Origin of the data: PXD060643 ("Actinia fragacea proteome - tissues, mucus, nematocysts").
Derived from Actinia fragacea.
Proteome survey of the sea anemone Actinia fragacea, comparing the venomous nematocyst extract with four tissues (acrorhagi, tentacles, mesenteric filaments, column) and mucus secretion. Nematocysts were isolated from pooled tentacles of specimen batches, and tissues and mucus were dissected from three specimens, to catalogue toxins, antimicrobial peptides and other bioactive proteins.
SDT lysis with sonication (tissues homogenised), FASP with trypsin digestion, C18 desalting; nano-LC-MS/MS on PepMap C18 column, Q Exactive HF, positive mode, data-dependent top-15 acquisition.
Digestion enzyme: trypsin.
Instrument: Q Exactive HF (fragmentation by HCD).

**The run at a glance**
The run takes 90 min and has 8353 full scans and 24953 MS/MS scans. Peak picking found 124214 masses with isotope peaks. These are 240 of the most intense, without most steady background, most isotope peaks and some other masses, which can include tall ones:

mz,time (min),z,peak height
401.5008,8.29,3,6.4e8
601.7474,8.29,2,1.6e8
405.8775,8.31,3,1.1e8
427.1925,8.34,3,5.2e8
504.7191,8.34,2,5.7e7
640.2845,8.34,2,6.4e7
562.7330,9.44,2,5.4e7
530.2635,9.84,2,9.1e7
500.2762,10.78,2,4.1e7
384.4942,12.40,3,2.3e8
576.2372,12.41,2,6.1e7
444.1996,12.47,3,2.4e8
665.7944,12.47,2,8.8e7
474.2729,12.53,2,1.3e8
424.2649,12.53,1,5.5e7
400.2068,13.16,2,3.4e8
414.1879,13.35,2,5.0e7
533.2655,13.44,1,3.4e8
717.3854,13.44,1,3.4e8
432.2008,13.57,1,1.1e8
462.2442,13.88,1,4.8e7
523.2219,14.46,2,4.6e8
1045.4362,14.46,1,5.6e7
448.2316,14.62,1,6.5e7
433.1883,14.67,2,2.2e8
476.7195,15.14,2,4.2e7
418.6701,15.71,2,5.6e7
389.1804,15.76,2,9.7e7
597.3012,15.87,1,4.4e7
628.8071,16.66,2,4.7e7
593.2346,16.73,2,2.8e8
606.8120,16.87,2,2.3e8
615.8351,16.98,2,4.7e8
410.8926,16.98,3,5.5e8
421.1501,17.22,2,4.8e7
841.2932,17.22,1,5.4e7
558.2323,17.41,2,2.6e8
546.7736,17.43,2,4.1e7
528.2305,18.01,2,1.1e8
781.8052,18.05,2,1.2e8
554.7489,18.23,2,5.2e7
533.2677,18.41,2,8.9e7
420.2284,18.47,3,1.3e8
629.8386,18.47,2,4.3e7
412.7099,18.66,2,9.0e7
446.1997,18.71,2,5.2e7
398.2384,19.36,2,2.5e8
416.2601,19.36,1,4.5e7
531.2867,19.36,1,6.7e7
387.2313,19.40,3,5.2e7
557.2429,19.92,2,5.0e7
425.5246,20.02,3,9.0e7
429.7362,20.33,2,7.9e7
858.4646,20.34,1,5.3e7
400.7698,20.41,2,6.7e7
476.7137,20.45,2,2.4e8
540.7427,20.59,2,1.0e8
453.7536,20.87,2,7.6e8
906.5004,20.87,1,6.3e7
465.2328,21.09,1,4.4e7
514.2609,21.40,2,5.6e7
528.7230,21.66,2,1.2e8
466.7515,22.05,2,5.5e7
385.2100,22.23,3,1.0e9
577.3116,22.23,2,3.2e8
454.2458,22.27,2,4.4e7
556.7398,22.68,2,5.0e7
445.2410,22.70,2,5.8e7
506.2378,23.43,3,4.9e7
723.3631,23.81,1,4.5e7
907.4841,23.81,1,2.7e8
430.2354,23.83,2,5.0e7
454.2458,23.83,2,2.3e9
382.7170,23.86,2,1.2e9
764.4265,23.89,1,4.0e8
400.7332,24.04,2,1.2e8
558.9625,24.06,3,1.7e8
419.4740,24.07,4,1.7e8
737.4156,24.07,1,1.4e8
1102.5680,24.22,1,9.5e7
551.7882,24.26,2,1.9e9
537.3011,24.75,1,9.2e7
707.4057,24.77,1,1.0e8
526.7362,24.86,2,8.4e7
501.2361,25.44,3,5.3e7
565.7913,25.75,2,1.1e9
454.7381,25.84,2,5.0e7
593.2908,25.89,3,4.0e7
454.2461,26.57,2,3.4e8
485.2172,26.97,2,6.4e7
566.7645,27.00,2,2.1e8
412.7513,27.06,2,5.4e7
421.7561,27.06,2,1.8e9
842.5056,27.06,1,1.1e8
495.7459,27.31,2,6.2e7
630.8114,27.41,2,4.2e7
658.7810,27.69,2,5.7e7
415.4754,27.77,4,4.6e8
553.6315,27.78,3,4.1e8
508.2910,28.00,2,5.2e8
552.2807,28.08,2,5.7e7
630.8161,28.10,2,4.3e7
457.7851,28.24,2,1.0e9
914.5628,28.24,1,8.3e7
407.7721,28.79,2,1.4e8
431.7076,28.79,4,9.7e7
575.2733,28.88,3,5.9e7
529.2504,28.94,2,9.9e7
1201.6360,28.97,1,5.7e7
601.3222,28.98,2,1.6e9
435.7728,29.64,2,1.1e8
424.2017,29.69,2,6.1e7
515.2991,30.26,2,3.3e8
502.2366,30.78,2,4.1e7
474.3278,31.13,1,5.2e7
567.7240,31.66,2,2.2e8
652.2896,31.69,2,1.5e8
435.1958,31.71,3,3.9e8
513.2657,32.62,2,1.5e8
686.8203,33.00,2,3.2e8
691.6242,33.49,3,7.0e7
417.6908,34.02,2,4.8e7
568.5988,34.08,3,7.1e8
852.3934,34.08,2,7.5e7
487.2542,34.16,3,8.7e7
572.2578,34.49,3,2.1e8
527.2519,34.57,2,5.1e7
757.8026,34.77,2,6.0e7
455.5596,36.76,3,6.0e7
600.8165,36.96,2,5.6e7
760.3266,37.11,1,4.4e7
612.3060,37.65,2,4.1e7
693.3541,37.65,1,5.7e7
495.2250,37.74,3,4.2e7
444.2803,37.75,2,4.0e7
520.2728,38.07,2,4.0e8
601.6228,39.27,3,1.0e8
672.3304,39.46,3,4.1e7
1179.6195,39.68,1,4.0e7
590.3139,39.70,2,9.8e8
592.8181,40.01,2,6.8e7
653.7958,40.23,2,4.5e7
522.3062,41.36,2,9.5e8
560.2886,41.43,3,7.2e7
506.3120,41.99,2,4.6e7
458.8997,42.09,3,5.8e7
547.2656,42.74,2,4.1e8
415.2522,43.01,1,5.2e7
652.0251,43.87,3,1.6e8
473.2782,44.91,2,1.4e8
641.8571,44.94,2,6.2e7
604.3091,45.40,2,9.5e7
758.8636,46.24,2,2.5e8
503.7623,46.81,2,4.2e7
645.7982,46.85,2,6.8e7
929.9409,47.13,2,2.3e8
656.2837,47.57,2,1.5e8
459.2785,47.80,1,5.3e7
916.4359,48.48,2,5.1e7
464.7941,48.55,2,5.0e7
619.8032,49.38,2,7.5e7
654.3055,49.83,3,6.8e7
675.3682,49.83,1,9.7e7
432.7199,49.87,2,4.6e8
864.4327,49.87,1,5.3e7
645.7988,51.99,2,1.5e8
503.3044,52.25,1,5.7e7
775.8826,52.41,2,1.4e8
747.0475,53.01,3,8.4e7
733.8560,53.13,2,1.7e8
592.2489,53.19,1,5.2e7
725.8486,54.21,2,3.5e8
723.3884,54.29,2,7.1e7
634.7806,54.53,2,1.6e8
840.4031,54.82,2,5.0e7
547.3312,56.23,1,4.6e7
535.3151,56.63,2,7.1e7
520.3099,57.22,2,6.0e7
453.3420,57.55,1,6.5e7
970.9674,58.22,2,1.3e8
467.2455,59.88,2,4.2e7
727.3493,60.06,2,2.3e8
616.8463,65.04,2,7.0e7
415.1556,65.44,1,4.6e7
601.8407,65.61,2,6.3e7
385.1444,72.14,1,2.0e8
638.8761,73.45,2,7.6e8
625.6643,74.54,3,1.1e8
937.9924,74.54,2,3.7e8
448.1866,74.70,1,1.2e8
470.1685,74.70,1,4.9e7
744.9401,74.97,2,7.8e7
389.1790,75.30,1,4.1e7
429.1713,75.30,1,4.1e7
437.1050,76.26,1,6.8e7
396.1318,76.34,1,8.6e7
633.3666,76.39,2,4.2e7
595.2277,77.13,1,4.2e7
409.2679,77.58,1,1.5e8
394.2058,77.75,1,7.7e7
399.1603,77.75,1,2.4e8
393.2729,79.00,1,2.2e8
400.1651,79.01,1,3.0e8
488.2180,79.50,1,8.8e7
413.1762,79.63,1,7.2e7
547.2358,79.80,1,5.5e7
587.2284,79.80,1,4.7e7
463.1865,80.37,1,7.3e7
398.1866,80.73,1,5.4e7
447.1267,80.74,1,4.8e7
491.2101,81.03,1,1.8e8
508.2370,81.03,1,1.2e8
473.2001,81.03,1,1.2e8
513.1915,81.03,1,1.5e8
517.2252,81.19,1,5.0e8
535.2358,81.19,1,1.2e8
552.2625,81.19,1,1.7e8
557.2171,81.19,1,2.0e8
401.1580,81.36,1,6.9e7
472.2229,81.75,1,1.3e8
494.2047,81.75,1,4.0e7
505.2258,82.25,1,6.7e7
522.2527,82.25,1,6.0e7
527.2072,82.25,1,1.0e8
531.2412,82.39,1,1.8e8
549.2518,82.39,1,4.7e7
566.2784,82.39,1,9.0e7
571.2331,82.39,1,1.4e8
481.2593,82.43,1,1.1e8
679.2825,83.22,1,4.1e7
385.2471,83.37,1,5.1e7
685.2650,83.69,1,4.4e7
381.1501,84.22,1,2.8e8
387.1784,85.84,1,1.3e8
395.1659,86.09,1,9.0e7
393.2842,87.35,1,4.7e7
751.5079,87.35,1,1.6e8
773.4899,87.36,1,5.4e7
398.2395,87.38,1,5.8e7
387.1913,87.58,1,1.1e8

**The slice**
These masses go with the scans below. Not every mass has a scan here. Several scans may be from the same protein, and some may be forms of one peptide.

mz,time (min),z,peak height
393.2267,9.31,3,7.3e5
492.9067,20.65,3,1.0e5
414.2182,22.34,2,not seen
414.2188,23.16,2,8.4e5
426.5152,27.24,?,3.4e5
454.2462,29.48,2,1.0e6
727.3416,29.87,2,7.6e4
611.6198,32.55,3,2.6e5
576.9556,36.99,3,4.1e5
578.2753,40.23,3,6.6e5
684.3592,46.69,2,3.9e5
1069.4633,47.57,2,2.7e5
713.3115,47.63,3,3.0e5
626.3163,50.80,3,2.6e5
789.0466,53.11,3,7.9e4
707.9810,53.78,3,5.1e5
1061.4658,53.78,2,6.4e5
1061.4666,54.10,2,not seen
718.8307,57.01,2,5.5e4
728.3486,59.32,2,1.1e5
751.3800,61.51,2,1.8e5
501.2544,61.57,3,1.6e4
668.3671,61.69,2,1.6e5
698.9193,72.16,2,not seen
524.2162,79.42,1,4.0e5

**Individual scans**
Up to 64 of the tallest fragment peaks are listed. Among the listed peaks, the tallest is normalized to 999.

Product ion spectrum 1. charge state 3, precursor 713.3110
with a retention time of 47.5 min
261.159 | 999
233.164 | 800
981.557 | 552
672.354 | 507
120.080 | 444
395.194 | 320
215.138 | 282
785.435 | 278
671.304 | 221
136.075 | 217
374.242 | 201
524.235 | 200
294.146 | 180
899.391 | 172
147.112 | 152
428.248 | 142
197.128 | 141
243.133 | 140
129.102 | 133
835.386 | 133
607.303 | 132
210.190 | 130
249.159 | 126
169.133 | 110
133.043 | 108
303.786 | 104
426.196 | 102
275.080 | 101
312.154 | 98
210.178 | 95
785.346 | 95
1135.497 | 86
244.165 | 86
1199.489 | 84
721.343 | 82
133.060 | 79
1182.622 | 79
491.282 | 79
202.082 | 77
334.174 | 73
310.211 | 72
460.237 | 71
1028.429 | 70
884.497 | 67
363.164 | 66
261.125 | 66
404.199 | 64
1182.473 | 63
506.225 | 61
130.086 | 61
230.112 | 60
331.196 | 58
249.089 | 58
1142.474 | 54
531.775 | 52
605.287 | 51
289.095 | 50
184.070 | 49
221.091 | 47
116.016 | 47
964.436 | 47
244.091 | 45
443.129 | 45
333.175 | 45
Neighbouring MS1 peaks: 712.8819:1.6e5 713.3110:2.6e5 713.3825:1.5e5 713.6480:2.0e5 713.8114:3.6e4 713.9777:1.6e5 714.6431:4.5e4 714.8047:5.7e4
Plausible peptides: {"QFIFGGC(+57.02)QGNENNFETM(+15.99)K isolated at M+1": "98%"}
Source protein: PI-actitoxin-Aeq3a-like (LOC116287538, A0A6P8HBL9, Actinia tenebrosa)
Peak assignments: 120.080 imm. F; 129.102 y1-H2O; 130.086 y1-NH3; 133.043 imm. C(cam); 147.112 y1; 275.080 GGC(+57.02) internal; 294.146 y2; 331.196 y3-CH4SO; 395.194 y3; 460.237 y4-CH4SO; 506.225 y4-H2O; 524.235 y4; 607.303 y5-CH4SO; 671.304 y5; 721.343 y6-CH4SO; 785.346 y6; 835.386 y7-CH4SO; 899.391 y7; 964.436 y8-CH4SO; 1028.429 y8; 1135.497 y10-CH4SO; 1142.474 y9; 1182.473 y10-NH3; 1199.489 y10

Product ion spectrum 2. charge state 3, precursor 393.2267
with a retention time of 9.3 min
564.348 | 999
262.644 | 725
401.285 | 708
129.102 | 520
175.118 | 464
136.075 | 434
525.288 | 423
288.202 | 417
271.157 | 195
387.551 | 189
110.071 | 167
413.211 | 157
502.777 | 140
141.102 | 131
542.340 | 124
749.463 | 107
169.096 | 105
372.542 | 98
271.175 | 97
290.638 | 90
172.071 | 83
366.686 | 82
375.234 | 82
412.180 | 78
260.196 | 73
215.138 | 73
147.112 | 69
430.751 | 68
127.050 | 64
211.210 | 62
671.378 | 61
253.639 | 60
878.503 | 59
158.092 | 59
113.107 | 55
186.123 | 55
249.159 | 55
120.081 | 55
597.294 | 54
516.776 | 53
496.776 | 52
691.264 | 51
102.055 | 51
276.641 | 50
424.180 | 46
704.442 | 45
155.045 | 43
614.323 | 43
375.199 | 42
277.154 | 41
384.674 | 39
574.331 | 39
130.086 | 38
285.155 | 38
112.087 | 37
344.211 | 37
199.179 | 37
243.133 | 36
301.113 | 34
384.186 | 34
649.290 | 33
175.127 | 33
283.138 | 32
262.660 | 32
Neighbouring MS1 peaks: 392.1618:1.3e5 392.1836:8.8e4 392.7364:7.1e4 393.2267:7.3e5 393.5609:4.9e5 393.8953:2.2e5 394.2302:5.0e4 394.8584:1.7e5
Plausible peptides: {"KGNEK(+57.02)YIIR": "90%"}
Source protein: Uncharacterized protein LOC116297774 (LOC116297774, A0A6P8I9T8, Actinia tenebrosa)
Peak assignments: 102.055 imm. E; 112.087 imm. R-NH3; 136.075 imm. Y; 158.092 y1-NH3; 169.096 b2-NH3; 172.071 GN internal; 175.118 y1; 186.123 b2; 249.159 YI-CO internal; 271.175 y2-NH3; 277.154 YI internal; 283.138 b3-NH3; 288.202 y2; 301.113 GNE internal; 375.234 y5^2; 387.551 precursor-NH3^3; 401.285 y3; 412.180 b4-NH3; 430.751 y6-H2O^2; 496.776 y7^2; 516.776 y8-NH3^2; 525.288 y8^2; 564.348 y4; 597.294 b5-NH3; 614.323 b5; 749.463 y5; 878.503 y6

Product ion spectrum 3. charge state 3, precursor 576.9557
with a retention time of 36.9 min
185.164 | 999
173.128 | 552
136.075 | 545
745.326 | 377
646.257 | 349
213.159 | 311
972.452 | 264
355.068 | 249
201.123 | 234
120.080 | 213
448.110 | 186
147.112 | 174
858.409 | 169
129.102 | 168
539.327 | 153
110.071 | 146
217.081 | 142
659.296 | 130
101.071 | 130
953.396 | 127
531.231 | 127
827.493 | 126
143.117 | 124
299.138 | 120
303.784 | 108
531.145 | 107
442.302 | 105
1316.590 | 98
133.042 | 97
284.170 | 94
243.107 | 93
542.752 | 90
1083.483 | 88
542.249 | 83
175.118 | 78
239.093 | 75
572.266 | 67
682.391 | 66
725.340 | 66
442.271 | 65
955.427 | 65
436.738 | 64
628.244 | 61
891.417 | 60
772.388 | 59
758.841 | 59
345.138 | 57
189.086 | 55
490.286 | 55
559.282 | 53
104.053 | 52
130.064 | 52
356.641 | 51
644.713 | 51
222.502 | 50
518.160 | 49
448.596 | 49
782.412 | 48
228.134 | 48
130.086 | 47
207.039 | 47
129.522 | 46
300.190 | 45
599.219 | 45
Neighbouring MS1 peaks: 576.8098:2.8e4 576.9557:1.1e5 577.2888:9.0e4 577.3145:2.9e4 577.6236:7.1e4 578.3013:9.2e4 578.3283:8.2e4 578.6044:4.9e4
Plausible peptides: {"LVSLSEQNLVDC(+57.02)SHK": "99%"}
Source protein: a variant or close relative of Cathepsin L1-like (LOC116305713, A0A6P8J027, Actinia tenebrosa)
Peak assignments: 101.071 imm. Q; 110.071 imm. H; 129.102 y1-H2O; 130.086 y1-NH3; 133.042 imm. C(cam); 147.112 y1; 185.164 a2; 213.159 b2; 284.170 y2; 300.190 b3; 345.138 SEQ internal; 531.231 y4; 542.249 y9-NH3^2; 542.752 y9-NH3^2 iso1; 628.244 y5-H2O; 646.257 y5; 745.326 y6; 858.409 y7; 955.427 y8-NH3; 972.452 y8; 1083.483 y9-NH3; 1316.590 y11

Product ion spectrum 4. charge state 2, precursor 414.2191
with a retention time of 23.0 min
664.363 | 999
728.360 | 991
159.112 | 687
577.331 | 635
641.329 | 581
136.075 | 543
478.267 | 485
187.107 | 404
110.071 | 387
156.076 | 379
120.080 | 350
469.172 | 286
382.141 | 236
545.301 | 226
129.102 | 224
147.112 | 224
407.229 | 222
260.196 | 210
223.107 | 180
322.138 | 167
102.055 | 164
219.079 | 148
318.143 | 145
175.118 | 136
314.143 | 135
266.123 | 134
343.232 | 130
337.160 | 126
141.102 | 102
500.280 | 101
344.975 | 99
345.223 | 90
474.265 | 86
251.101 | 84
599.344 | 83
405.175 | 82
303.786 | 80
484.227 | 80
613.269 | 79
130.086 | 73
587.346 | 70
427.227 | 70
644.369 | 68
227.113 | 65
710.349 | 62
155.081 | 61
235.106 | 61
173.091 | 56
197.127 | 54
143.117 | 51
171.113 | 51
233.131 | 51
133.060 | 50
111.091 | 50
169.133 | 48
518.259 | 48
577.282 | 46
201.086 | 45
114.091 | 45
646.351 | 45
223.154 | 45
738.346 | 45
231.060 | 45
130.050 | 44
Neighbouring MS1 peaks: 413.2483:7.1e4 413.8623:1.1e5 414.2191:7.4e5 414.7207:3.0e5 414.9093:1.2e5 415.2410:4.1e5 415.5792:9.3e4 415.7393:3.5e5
Plausible peptides: {"VSYAM(+15.99)IK": "99%"}
Source protein: Uncharacterized protein LOC116297774 (LOC116297774, A0A6P8I9T8, Actinia tenebrosa)
Peak assignments: 129.102 y1-H2O; 130.086 y1-NH3; 136.075 imm. Y; 147.112 y1; 159.112 a2; 187.107 b2; 260.196 y2; 322.138 SYA internal; 343.232 y3-CH4SO; 382.141 YAM(+15.99) internal; 407.229 y3; 469.172 SYAM(+15.99) internal; 478.267 y4; 577.331 y5-CH4SO; 641.329 y5; 664.363 y6-CH4SO; 710.349 y6-H2O; 728.360 y6

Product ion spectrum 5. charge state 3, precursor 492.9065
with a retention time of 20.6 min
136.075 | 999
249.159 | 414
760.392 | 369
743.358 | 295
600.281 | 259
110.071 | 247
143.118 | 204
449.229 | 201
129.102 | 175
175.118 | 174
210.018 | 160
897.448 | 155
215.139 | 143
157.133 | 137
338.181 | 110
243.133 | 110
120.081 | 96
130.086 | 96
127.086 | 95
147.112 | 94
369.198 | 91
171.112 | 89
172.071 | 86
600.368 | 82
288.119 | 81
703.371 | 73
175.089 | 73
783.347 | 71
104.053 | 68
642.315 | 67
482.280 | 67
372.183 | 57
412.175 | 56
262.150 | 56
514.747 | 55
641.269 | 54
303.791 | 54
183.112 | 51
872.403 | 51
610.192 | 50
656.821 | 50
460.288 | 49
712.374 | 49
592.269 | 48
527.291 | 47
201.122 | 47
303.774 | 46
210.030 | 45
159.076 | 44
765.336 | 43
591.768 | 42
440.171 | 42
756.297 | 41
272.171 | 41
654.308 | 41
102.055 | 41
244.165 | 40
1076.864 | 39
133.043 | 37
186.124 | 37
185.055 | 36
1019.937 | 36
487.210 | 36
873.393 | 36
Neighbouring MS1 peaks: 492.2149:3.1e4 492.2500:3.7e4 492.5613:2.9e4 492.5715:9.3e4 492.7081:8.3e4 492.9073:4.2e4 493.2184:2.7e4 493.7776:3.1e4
Plausible peptides: {"YIGNMHGNEVVSR isolated at M+1": "99%"}
Source protein: Carboxypeptidase D-like (LOC116296367, A0A6P8HUZ6, Actinia tenebrosa)
Peak assignments: 102.055 imm. E; 104.053 imm. M; 110.071 imm. H; 136.075 imm. Y; 143.118 IG-CO internal; 171.112 IG internal; 172.071 GN internal; 175.118 y1; 249.159 a2; 262.150 y2; 372.183 y7-NH3^2; 440.171 GNMH internal; 449.229 y8^2; 460.288 y4; 514.747 y9^2; 591.768 y11-NH3^2; 592.269 y11-NH3^2 iso1; 600.281 y11^2; 656.821 y12^2; 703.371 y6; 743.358 y7-NH3; 760.392 y7; 897.448 y8

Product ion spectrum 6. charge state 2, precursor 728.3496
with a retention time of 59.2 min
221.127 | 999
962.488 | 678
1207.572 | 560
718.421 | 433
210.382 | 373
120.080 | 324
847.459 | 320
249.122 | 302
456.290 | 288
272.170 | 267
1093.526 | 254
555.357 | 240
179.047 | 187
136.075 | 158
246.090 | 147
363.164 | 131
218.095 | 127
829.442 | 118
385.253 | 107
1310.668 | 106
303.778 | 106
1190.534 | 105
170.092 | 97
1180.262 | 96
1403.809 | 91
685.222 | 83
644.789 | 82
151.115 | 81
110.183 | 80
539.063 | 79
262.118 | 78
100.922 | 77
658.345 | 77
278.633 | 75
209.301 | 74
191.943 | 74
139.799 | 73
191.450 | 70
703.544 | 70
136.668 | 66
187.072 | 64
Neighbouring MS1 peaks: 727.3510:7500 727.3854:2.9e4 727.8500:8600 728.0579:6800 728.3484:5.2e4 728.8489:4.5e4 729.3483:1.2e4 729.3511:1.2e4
Plausible peptides: unidentified

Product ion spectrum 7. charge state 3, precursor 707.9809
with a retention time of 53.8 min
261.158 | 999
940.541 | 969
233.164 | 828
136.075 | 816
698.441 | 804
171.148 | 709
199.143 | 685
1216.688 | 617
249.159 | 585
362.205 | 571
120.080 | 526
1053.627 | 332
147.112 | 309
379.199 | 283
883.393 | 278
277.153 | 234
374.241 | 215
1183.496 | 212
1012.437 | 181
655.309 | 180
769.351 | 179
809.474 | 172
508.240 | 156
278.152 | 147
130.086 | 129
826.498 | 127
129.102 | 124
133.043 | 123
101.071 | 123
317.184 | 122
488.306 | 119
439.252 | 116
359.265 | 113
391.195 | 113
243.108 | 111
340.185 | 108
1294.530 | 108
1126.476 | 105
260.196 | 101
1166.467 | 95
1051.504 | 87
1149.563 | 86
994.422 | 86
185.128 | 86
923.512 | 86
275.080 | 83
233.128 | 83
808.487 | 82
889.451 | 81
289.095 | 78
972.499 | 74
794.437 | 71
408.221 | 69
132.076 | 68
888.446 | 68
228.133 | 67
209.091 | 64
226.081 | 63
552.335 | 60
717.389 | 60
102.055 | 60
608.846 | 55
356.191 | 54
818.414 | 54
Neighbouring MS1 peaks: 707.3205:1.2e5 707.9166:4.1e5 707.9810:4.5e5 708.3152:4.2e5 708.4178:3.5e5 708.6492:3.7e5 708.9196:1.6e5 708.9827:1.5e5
Plausible peptides: {"QFIFGGC(+57.02)QGNENNFETMK isolated at M+1": "90%"}
Source protein: PI-actitoxin-Aeq3a-like (LOC116287538, A0A6P8HBL9, Actinia tenebrosa)
Peak assignments: 101.071 a1; 102.055 imm. E; 120.080 imm. F; 129.102 y1-H2O; 130.086 y1-NH3; 133.043 imm. C(cam); 147.112 y1; 275.080 GGC(+57.02) internal; 278.152 y2; 379.199 y3; 508.240 y4; 655.309 y5; 769.351 y6; 883.393 y7; 994.422 y8-H2O; 1012.437 y8; 1126.476 y9; 1166.467 y10-NH3; 1183.496 y10; 1294.530 y11-NH3

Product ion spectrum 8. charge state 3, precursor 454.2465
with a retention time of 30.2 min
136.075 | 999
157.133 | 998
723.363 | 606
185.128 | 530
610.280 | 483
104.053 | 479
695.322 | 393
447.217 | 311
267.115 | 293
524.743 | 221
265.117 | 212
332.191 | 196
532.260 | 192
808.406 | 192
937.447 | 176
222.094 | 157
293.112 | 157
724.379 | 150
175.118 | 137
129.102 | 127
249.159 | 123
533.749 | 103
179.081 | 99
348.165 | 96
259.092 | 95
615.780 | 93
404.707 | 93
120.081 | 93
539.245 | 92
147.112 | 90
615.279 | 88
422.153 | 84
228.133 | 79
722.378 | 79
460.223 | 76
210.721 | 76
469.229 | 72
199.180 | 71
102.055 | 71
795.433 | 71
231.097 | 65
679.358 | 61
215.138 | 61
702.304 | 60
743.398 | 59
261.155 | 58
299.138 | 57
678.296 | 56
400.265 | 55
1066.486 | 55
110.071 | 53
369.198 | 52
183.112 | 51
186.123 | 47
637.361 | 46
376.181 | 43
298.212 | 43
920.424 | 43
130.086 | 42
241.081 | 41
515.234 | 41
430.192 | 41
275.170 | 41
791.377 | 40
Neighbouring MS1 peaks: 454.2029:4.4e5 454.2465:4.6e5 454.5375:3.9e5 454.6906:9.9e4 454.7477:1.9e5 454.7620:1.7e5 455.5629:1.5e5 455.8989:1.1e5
Plausible peptides: no reliable match
Part of the spectrum fits: ALLYDGQK [z=2] - 147.112 y1; 185.128 b2; 275.170 y2; 298.212 b3; 332.191 y3; 447.217 y4; 610.280 y5; 723.363 y6

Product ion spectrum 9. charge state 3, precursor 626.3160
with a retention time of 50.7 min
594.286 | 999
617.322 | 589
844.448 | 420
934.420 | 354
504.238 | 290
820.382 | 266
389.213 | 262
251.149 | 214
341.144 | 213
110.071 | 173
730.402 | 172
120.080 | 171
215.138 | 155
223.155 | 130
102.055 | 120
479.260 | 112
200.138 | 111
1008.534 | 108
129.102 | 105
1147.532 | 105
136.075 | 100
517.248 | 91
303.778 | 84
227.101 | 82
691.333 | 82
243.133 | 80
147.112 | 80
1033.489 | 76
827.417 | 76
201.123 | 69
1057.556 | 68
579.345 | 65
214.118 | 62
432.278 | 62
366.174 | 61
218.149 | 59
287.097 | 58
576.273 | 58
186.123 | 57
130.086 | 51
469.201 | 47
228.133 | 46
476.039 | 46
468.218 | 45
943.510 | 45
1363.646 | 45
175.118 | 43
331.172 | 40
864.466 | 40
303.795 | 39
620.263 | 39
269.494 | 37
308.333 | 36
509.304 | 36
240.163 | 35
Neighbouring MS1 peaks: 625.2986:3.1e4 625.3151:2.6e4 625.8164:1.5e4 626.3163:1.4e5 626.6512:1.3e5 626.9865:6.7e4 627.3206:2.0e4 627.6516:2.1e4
Plausible peptides: {"HIDIDPENVNILDGNAK": "99%"}
Source protein: Glucosamine-6-phosphate isomerase (LOC116307094, A0A6P8J7L0, Actinia tenebrosa)
Peak assignments: 102.055 imm. E; 110.071 imm. H; 129.102 y1-H2O; 130.086 y1-NH3; 147.112 y1; 186.123 NV-CO internal; 200.138 y2-H2O; 201.123 y2-NH3; 214.118 NV internal; 218.149 y2; 223.155 a2; 227.101 PE internal; 228.133 NI internal; 251.149 b2; 287.097 DGN internal; 341.144 PEN internal; 366.174 b3; 389.213 y4; 479.260 b4; 504.238 y5; 517.248 b9^2; 576.273 b5-H2O; 594.286 b5; 617.322 y6; 691.333 b6; 730.402 y7; 820.382 b7; 827.417 y8-NH3; 844.448 y8; 934.420 b8; 943.510 y9; 1033.489 b9; 1057.556 y10; 1147.532 b10

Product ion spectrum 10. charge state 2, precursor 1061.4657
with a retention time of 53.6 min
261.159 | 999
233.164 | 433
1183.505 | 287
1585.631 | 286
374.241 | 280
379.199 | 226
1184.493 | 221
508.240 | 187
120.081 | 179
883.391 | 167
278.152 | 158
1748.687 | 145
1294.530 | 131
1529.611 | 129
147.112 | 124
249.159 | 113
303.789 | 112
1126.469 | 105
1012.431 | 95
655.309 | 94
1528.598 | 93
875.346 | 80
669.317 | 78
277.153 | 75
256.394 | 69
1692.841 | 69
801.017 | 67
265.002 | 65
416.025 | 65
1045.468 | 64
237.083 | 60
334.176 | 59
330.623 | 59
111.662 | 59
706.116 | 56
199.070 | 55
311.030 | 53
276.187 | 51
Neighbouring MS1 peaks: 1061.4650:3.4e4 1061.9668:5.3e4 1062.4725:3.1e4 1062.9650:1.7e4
Plausible peptides: {"QFIFGGC(+57.02)QGNENNFETMK isolated at M+1": "98%"}
Source protein: PI-actitoxin-Aeq3a-like (LOC116287538, A0A6P8HBL9, Actinia tenebrosa)
Peak assignments: 120.081 imm. F; 147.112 y1; 278.152 y2; 379.199 y3; 508.240 y4; 655.309 y5; 883.391 y7; 1012.431 y8; 1126.469 y9; 1183.505 y10; 1294.530 y11-NH3; 1528.598 y13; 1529.611 y13 iso1; 1585.631 y14

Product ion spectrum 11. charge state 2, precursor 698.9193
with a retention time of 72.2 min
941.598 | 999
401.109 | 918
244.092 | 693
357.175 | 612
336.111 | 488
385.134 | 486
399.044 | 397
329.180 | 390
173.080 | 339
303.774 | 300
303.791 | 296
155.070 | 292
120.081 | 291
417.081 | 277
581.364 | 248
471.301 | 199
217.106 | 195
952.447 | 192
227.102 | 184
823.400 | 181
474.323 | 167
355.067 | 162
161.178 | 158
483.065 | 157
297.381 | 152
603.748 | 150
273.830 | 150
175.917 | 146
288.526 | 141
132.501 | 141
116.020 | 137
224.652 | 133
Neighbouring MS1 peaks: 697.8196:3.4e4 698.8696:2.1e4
Plausible peptides: {"DAGLVPSAVLIITK": "90%"}
Source protein: UBX domain-containing protein 1-A-like (LOC116294357, A0A6P8HQG7, Actinia tenebrosa)
Peak assignments: 244.092 b3; 329.180 a4; 357.175 b4; 471.301 y9^2; 474.323 y4; 581.364 PSAVLI internal; 941.598 y9

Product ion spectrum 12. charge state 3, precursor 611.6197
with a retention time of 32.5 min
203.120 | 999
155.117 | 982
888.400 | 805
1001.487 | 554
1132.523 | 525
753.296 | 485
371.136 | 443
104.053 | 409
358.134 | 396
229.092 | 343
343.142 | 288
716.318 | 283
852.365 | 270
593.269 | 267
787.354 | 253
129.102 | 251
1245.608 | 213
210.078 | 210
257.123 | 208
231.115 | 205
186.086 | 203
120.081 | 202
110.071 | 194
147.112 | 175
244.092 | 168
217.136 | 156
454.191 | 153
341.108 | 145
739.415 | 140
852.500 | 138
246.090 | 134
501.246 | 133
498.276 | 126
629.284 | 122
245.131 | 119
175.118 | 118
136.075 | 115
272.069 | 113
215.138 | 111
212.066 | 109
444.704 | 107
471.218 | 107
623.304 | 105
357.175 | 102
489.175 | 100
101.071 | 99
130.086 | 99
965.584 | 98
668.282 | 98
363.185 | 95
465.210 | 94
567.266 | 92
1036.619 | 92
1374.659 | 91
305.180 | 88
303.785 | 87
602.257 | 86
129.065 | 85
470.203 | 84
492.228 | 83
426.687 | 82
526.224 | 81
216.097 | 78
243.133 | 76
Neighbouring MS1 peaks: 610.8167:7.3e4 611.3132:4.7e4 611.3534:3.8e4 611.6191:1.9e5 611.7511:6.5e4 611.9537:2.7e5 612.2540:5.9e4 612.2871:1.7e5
Plausible peptides: {"VMNNELMITASHESEK": "99%"}
Source protein: Protein lethal(2)essential for life-like (LOC116299494, A0A6P8I5Z7, Actinia tenebrosa)
Peak assignments: 104.053 imm. M; 110.071 imm. H; 129.102 y1-H2O; 130.086 y1-NH3; 147.112 y1; 203.120 a2; 215.138 IT internal; 216.097 NE-CO internal; 217.136 LM-CO internal; 229.092 NN internal; 231.115 b2; 243.133 EL internal; 244.092 NE internal; 245.131 LM internal; 246.090 MN internal; 357.175 NEL internal; 358.134 NNE internal; 363.185 y3; 444.704 y8^2; 471.218 NNEL internal; 489.175 MNNE internal; 492.228 y4; 501.246 y9^2; 623.304 y11^2; 629.284 y5; 716.318 y6; 787.354 y7; 888.400 y8; 1001.487 y9; 1132.523 y10; 1245.608 y11; 1374.659 y12

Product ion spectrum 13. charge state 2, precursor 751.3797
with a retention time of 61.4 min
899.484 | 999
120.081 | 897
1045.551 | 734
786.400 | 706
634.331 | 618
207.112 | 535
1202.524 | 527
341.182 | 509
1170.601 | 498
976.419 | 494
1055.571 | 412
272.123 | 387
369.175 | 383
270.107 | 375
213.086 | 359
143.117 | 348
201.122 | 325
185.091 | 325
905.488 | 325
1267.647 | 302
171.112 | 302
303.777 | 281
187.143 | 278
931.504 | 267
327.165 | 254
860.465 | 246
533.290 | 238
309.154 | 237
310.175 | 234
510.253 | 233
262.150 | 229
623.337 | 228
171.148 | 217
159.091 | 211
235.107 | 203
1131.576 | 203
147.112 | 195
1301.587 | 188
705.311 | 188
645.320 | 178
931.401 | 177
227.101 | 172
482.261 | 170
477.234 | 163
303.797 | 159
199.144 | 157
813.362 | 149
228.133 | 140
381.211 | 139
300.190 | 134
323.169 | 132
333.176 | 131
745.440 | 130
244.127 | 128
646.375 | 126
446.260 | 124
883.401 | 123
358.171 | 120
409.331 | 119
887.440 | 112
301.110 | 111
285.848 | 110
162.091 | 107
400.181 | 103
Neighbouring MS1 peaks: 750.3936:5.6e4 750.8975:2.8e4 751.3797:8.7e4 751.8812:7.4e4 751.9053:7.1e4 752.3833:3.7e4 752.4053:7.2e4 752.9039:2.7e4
Plausible peptides: {"FSPDGVLYIEAYK": "99%"}
Source protein: Protein lethal(2)essential for life-like (LOC116299494, A0A6P8I5Z7, Actinia tenebrosa)
Peak assignments: 120.081 imm. F; 147.112 y1; 207.112 a2; 235.107 b2; 270.107 PDG internal; 272.123 DGV internal; 310.175 y2; 369.175 PDGV internal; 381.211 y3; 477.234 YIEA internal; 482.261 PDGVL internal; 510.253 y4; 623.337 y5; 634.331 y11^2; 645.320 PDGVLY internal; 786.400 y6; 899.484 y7; 1055.571 y9; 1170.601 y10; 1267.647 y11
Looks chimeric with: GLSSINADVLSLADK [z=2] - 171.112 b2; 333.176 y3; 446.260 y4; 533.290 y5; 646.375 y6; 745.440 y7; 860.465 y8; 931.504 y9; 1045.551 y10

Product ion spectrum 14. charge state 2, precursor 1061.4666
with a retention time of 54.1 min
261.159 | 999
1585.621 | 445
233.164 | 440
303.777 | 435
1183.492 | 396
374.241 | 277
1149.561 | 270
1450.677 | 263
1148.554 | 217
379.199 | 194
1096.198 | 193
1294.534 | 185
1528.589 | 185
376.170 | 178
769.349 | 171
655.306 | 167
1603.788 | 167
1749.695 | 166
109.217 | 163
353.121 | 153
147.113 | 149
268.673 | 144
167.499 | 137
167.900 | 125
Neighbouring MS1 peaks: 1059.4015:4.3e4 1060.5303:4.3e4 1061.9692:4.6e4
Plausible peptides: {"QFIFGGC(+57.02)QGNENNFETMK isolated at M+1": "90%"}
Source protein: PI-actitoxin-Aeq3a-like (LOC116287538, A0A6P8HBL9, Actinia tenebrosa)
Peak assignments: 147.113 y1; 379.199 y3; 655.306 y5; 769.349 y6; 1183.492 y10; 1294.534 y11-NH3; 1528.589 y13; 1585.621 y14

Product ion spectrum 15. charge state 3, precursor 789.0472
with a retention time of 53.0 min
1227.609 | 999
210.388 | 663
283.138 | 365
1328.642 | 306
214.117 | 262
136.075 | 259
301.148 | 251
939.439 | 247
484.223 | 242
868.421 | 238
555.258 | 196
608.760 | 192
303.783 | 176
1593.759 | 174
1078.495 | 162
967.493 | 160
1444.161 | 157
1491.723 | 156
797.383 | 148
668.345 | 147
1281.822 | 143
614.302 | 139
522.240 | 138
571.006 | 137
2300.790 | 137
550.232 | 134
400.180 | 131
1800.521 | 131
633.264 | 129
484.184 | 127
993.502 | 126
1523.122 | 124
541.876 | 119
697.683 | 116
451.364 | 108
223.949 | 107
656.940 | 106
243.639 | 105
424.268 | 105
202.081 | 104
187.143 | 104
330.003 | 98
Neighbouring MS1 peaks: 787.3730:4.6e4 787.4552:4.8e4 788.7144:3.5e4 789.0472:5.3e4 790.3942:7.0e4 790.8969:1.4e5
Plausible peptides: unknown

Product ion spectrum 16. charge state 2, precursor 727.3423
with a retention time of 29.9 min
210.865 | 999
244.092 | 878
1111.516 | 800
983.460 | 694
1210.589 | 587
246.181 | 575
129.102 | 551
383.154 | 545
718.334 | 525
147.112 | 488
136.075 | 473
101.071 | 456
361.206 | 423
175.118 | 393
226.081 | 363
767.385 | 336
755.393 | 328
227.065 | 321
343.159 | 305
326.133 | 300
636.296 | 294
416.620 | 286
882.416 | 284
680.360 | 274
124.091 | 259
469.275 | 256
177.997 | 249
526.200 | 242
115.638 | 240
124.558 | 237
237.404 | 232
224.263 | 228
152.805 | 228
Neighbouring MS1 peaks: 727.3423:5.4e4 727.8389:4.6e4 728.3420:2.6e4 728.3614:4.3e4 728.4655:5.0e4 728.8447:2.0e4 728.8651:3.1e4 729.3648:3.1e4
Plausible peptides: {"QDVGATDSGYVDVK": "99%"}
Source protein: Cathepsin L1-like (LOC116305713, A0A6P8J027, Actinia tenebrosa)
Peak assignments: 101.071 a1; 129.102 y1-H2O; 136.075 imm. Y; 147.112 y1; 226.081 b2-H2O; 227.065 b2-NH3; 244.092 b2; 246.181 y2; 326.133 b3-NH3; 343.159 b3; 361.206 y3; 383.154 b4-NH3; 680.360 y6; 718.334 precursor-H2O^2; 767.385 y7; 882.416 y8; 983.460 y9; 1111.516 y11; 1210.589 y12

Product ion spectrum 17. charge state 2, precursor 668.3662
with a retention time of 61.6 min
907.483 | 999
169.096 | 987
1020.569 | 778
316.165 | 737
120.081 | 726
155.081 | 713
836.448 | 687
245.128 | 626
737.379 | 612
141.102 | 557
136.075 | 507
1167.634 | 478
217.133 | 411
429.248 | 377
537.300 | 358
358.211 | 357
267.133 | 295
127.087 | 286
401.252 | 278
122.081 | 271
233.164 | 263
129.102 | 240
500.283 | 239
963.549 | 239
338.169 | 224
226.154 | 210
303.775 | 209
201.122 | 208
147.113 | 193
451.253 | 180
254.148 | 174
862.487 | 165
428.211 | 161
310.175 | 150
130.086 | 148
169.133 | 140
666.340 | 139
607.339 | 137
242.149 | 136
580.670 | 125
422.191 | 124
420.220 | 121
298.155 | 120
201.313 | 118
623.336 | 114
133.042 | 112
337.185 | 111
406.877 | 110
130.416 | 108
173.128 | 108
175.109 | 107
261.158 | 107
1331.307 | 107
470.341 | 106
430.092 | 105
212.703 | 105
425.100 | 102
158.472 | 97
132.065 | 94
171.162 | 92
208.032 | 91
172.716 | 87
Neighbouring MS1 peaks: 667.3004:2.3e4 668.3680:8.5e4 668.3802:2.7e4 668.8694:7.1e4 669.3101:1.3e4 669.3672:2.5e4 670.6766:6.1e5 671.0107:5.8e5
Plausible peptides: {"APFLAVAENLYK": "99%"}
Source protein: Uncharacterized protein LOC116291996 (LOC116291996, A0A6P8HGW9, Actinia tenebrosa)
Peak assignments: 120.081 imm. F; 129.102 y1-H2O; 130.086 y1-NH3; 136.075 imm. Y; 141.102 a2; 147.113 y1; 169.096 b2; 217.133 PF-CO internal; 233.164 FL-CO internal; 242.149 AVA internal; 245.128 PF internal; 261.158 FL internal; 298.155 b3-H2O; 310.175 y2; 316.165 b3; 358.211 PFL internal; 401.252 a4; 428.211 AENL internal; 429.248 b4; 500.283 b5; 537.300 y4; 666.340 y5; 737.379 y6; 836.448 y7; 907.483 y8; 1020.569 y9; 1167.634 y10

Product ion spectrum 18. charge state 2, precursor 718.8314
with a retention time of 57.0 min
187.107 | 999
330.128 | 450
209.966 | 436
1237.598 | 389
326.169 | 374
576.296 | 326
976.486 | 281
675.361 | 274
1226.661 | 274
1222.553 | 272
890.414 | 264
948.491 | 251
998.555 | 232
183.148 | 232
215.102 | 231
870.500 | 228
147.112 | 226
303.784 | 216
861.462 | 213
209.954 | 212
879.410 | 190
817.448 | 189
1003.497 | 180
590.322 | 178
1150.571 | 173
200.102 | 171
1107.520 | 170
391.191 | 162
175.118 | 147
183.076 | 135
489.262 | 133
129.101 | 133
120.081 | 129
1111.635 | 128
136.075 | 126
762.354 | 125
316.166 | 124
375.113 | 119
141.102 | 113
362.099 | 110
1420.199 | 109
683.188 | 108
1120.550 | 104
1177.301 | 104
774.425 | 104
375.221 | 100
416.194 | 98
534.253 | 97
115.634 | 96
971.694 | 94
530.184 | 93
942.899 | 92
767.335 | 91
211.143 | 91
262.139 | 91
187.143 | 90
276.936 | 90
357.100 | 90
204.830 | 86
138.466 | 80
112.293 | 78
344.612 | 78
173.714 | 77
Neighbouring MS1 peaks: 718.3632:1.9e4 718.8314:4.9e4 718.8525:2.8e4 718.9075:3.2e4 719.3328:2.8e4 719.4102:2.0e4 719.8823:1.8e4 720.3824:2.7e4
Plausible peptides: {"DVDMDSVVSNLDK": "99%"}
Source protein: Protein lethal(2)essential for life-like (LOC116299494, A0A6P8I5Z7, Actinia tenebrosa)
Peak assignments: 129.101 y1-H2O; 147.112 y1; 187.107 a2; 215.102 b2; 262.139 y2; 330.128 b3; 362.099 DMD internal; 375.221 y3; 489.262 y4; 576.296 y5; 675.361 y6; 774.425 y7; 861.462 y8; 976.486 y9; 1107.520 y10; 1222.553 y11

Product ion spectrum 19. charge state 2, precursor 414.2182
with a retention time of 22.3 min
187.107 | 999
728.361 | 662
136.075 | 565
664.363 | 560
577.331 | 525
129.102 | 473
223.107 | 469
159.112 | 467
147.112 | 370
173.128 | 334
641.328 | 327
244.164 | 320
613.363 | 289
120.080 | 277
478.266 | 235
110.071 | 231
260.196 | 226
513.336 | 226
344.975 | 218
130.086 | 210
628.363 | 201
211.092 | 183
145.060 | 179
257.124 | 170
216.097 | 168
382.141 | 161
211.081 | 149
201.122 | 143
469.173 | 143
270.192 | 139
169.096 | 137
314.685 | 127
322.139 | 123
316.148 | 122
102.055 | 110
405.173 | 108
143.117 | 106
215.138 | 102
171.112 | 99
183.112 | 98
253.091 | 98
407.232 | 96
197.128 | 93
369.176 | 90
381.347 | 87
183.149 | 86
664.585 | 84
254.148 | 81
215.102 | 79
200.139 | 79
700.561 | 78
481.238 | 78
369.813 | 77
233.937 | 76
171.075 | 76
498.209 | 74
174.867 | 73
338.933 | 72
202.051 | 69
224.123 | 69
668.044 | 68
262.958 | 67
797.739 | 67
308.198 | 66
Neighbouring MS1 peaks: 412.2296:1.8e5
Same precursor as scan 4. The peaks in common include scan 4's b2, y1, y2, y3, y4, y5 and y6.
Plausible peptides: {"VSYAM(+15.99)IK": "99%"}
Source protein: Uncharacterized protein LOC116297774 (LOC116297774, A0A6P8I9T8, Actinia tenebrosa)
Peak assignments: 129.102 y1-H2O; 130.086 y1-NH3; 136.075 imm. Y; 147.112 y1; 159.112 a2; 169.096 b2-H2O; 187.107 b2; 260.196 y2; 322.139 SYA internal; 382.141 YAM(+15.99) internal; 407.232 y3; 469.173 SYAM(+15.99) internal; 478.266 y4; 577.331 y5-CH4SO; 641.328 y5; 664.363 y6-CH4SO; 728.361 y6

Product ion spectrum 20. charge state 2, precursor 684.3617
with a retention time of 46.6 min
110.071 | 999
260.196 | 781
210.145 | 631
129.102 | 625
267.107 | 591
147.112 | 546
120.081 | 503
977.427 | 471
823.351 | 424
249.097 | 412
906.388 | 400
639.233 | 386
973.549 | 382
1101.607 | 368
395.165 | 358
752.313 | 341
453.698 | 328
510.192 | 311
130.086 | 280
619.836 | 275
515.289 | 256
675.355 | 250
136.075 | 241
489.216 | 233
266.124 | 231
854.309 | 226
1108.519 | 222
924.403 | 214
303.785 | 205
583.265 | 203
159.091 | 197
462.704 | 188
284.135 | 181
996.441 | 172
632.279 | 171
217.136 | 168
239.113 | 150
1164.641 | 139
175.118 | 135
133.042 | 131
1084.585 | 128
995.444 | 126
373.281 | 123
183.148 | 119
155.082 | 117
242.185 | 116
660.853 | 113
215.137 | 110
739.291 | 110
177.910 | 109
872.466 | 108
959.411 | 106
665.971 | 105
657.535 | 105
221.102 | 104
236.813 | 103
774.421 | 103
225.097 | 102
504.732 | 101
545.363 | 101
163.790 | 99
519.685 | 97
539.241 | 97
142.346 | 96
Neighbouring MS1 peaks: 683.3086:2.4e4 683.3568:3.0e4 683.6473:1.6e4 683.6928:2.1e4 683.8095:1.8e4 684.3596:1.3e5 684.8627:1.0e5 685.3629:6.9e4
Plausible peptides: {"(+42.01)-SHQDELATAILK": "99%"}
Source protein: vesicle-fusing ATPase (LOC116302752, A0A6P8IMB3, Actinia tenebrosa)
Peak assignments: 110.071 imm. H; 129.102 y1-H2O; 130.086 y1-NH3; 147.112 y1; 239.113 a2; 242.185 y2-H2O; 249.097 b2-H2O; 260.196 y2; 266.124 HQ internal; 267.107 b2; 373.281 y3; 395.165 b3; 453.698 b8-H2O^2; 462.704 b8^2; 489.216 b9-H2O^2; 510.192 b4; 545.363 y5; 619.836 y11^2; 639.233 b5; 675.355 precursor-H2O^2; 752.313 b6; 823.351 b7; 906.388 b8-H2O; 924.403 b8; 973.549 y9; 977.427 b9-H2O; 995.444 b9; 1084.585 y10-NH3; 1101.607 y10; 1108.519 b10

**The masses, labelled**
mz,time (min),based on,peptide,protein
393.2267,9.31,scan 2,KGNEK(+57.02)YIIR,Uncharacterized protein LOC116297774 (A0A6P8I9T8)
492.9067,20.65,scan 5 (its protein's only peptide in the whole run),YIGNMHGNEVVSR isolated at M+1,Carboxypeptidase D-like (A0A6P8HUZ6) (rests on one peptide)
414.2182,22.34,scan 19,VSYAM(+15.99)IK,Uncharacterized protein LOC116297774 (A0A6P8I9T8)
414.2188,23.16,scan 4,VSYAM(+15.99)IK,Uncharacterized protein LOC116297774 (A0A6P8I9T8)
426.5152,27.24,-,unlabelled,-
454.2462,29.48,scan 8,unlabelled,-
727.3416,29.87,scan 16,QDVGATDSGYVDVK,Cathepsin L1-like (A0A6P8J027)
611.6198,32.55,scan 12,VMNNELMITASHESEK,Protein lethal(2)essential for life-like (A0A6P8I5Z7)
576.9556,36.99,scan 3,LVSLSEQNLVDC(+57.02)SHK,a variant or close relative of Cathepsin L1-like (A0A6P8J027)
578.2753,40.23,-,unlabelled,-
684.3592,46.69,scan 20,(+42.01)-SHQDELATAILK,vesicle-fusing ATPase (A0A6P8IMB3)
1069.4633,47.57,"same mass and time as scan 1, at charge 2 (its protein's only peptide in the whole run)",QFIFGGC(+57.02)QGNENNFETM(+15.99)K isolated at M+1,PI-actitoxin-Aeq3a-like (A0A6P8HBL9) (rests on one peptide)
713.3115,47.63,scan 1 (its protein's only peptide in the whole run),QFIFGGC(+57.02)QGNENNFETM(+15.99)K isolated at M+1,PI-actitoxin-Aeq3a-like (A0A6P8HBL9) (rests on one peptide)
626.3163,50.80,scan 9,HIDIDPENVNILDGNAK,Glucosamine-6-phosphate isomerase (A0A6P8J7L0)
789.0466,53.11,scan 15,unlabelled,-
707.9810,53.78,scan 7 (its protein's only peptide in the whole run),QFIFGGC(+57.02)QGNENNFETMK isolated at M+1,PI-actitoxin-Aeq3a-like (A0A6P8HBL9) (rests on one peptide)
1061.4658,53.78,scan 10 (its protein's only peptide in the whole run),QFIFGGC(+57.02)QGNENNFETMK isolated at M+1,PI-actitoxin-Aeq3a-like (A0A6P8HBL9) (rests on one peptide)
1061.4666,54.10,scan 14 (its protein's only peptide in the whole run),QFIFGGC(+57.02)QGNENNFETMK isolated at M+1,PI-actitoxin-Aeq3a-like (A0A6P8HBL9) (rests on one peptide)
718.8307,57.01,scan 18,DVDMDSVVSNLDK,Protein lethal(2)essential for life-like (A0A6P8I5Z7)
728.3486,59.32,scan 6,unlabelled,-
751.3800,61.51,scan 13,FSPDGVLYIEAYK,Protein lethal(2)essential for life-like (A0A6P8I5Z7)
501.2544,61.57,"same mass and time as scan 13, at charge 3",FSPDGVLYIEAYK,Protein lethal(2)essential for life-like (A0A6P8I5Z7)
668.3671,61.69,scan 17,APFLAVAENLYK,Uncharacterized protein LOC116291996 (A0A6P8HGW9)
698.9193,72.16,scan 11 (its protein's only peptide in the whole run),DAGLVPSAVLIITK,UBX domain-containing protein 1-A-like (A0A6P8HQG7) (rests on one peptide)
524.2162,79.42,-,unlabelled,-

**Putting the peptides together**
- Scans 2, 4 and 19: 2 peptides of Uncharacterized protein LOC116297774 (LOC116297774, A0A6P8I9T8, Actinia tenebrosa). These scans cover residues 63-69 and 91-99 of its 171 residues.
- Scans 3 and 16: 2 peptides of Cathepsin L1-like (LOC116305713, A0A6P8J027, Actinia tenebrosa) or of its close relatives.
- Scans 12, 13 and 18: 3 peptides of Protein lethal(2)essential for life-like (LOC116299494, A0A6P8I5Z7, Actinia tenebrosa). These scans cover residues 97-109, 147-162 and 180-192 of its 220 residues.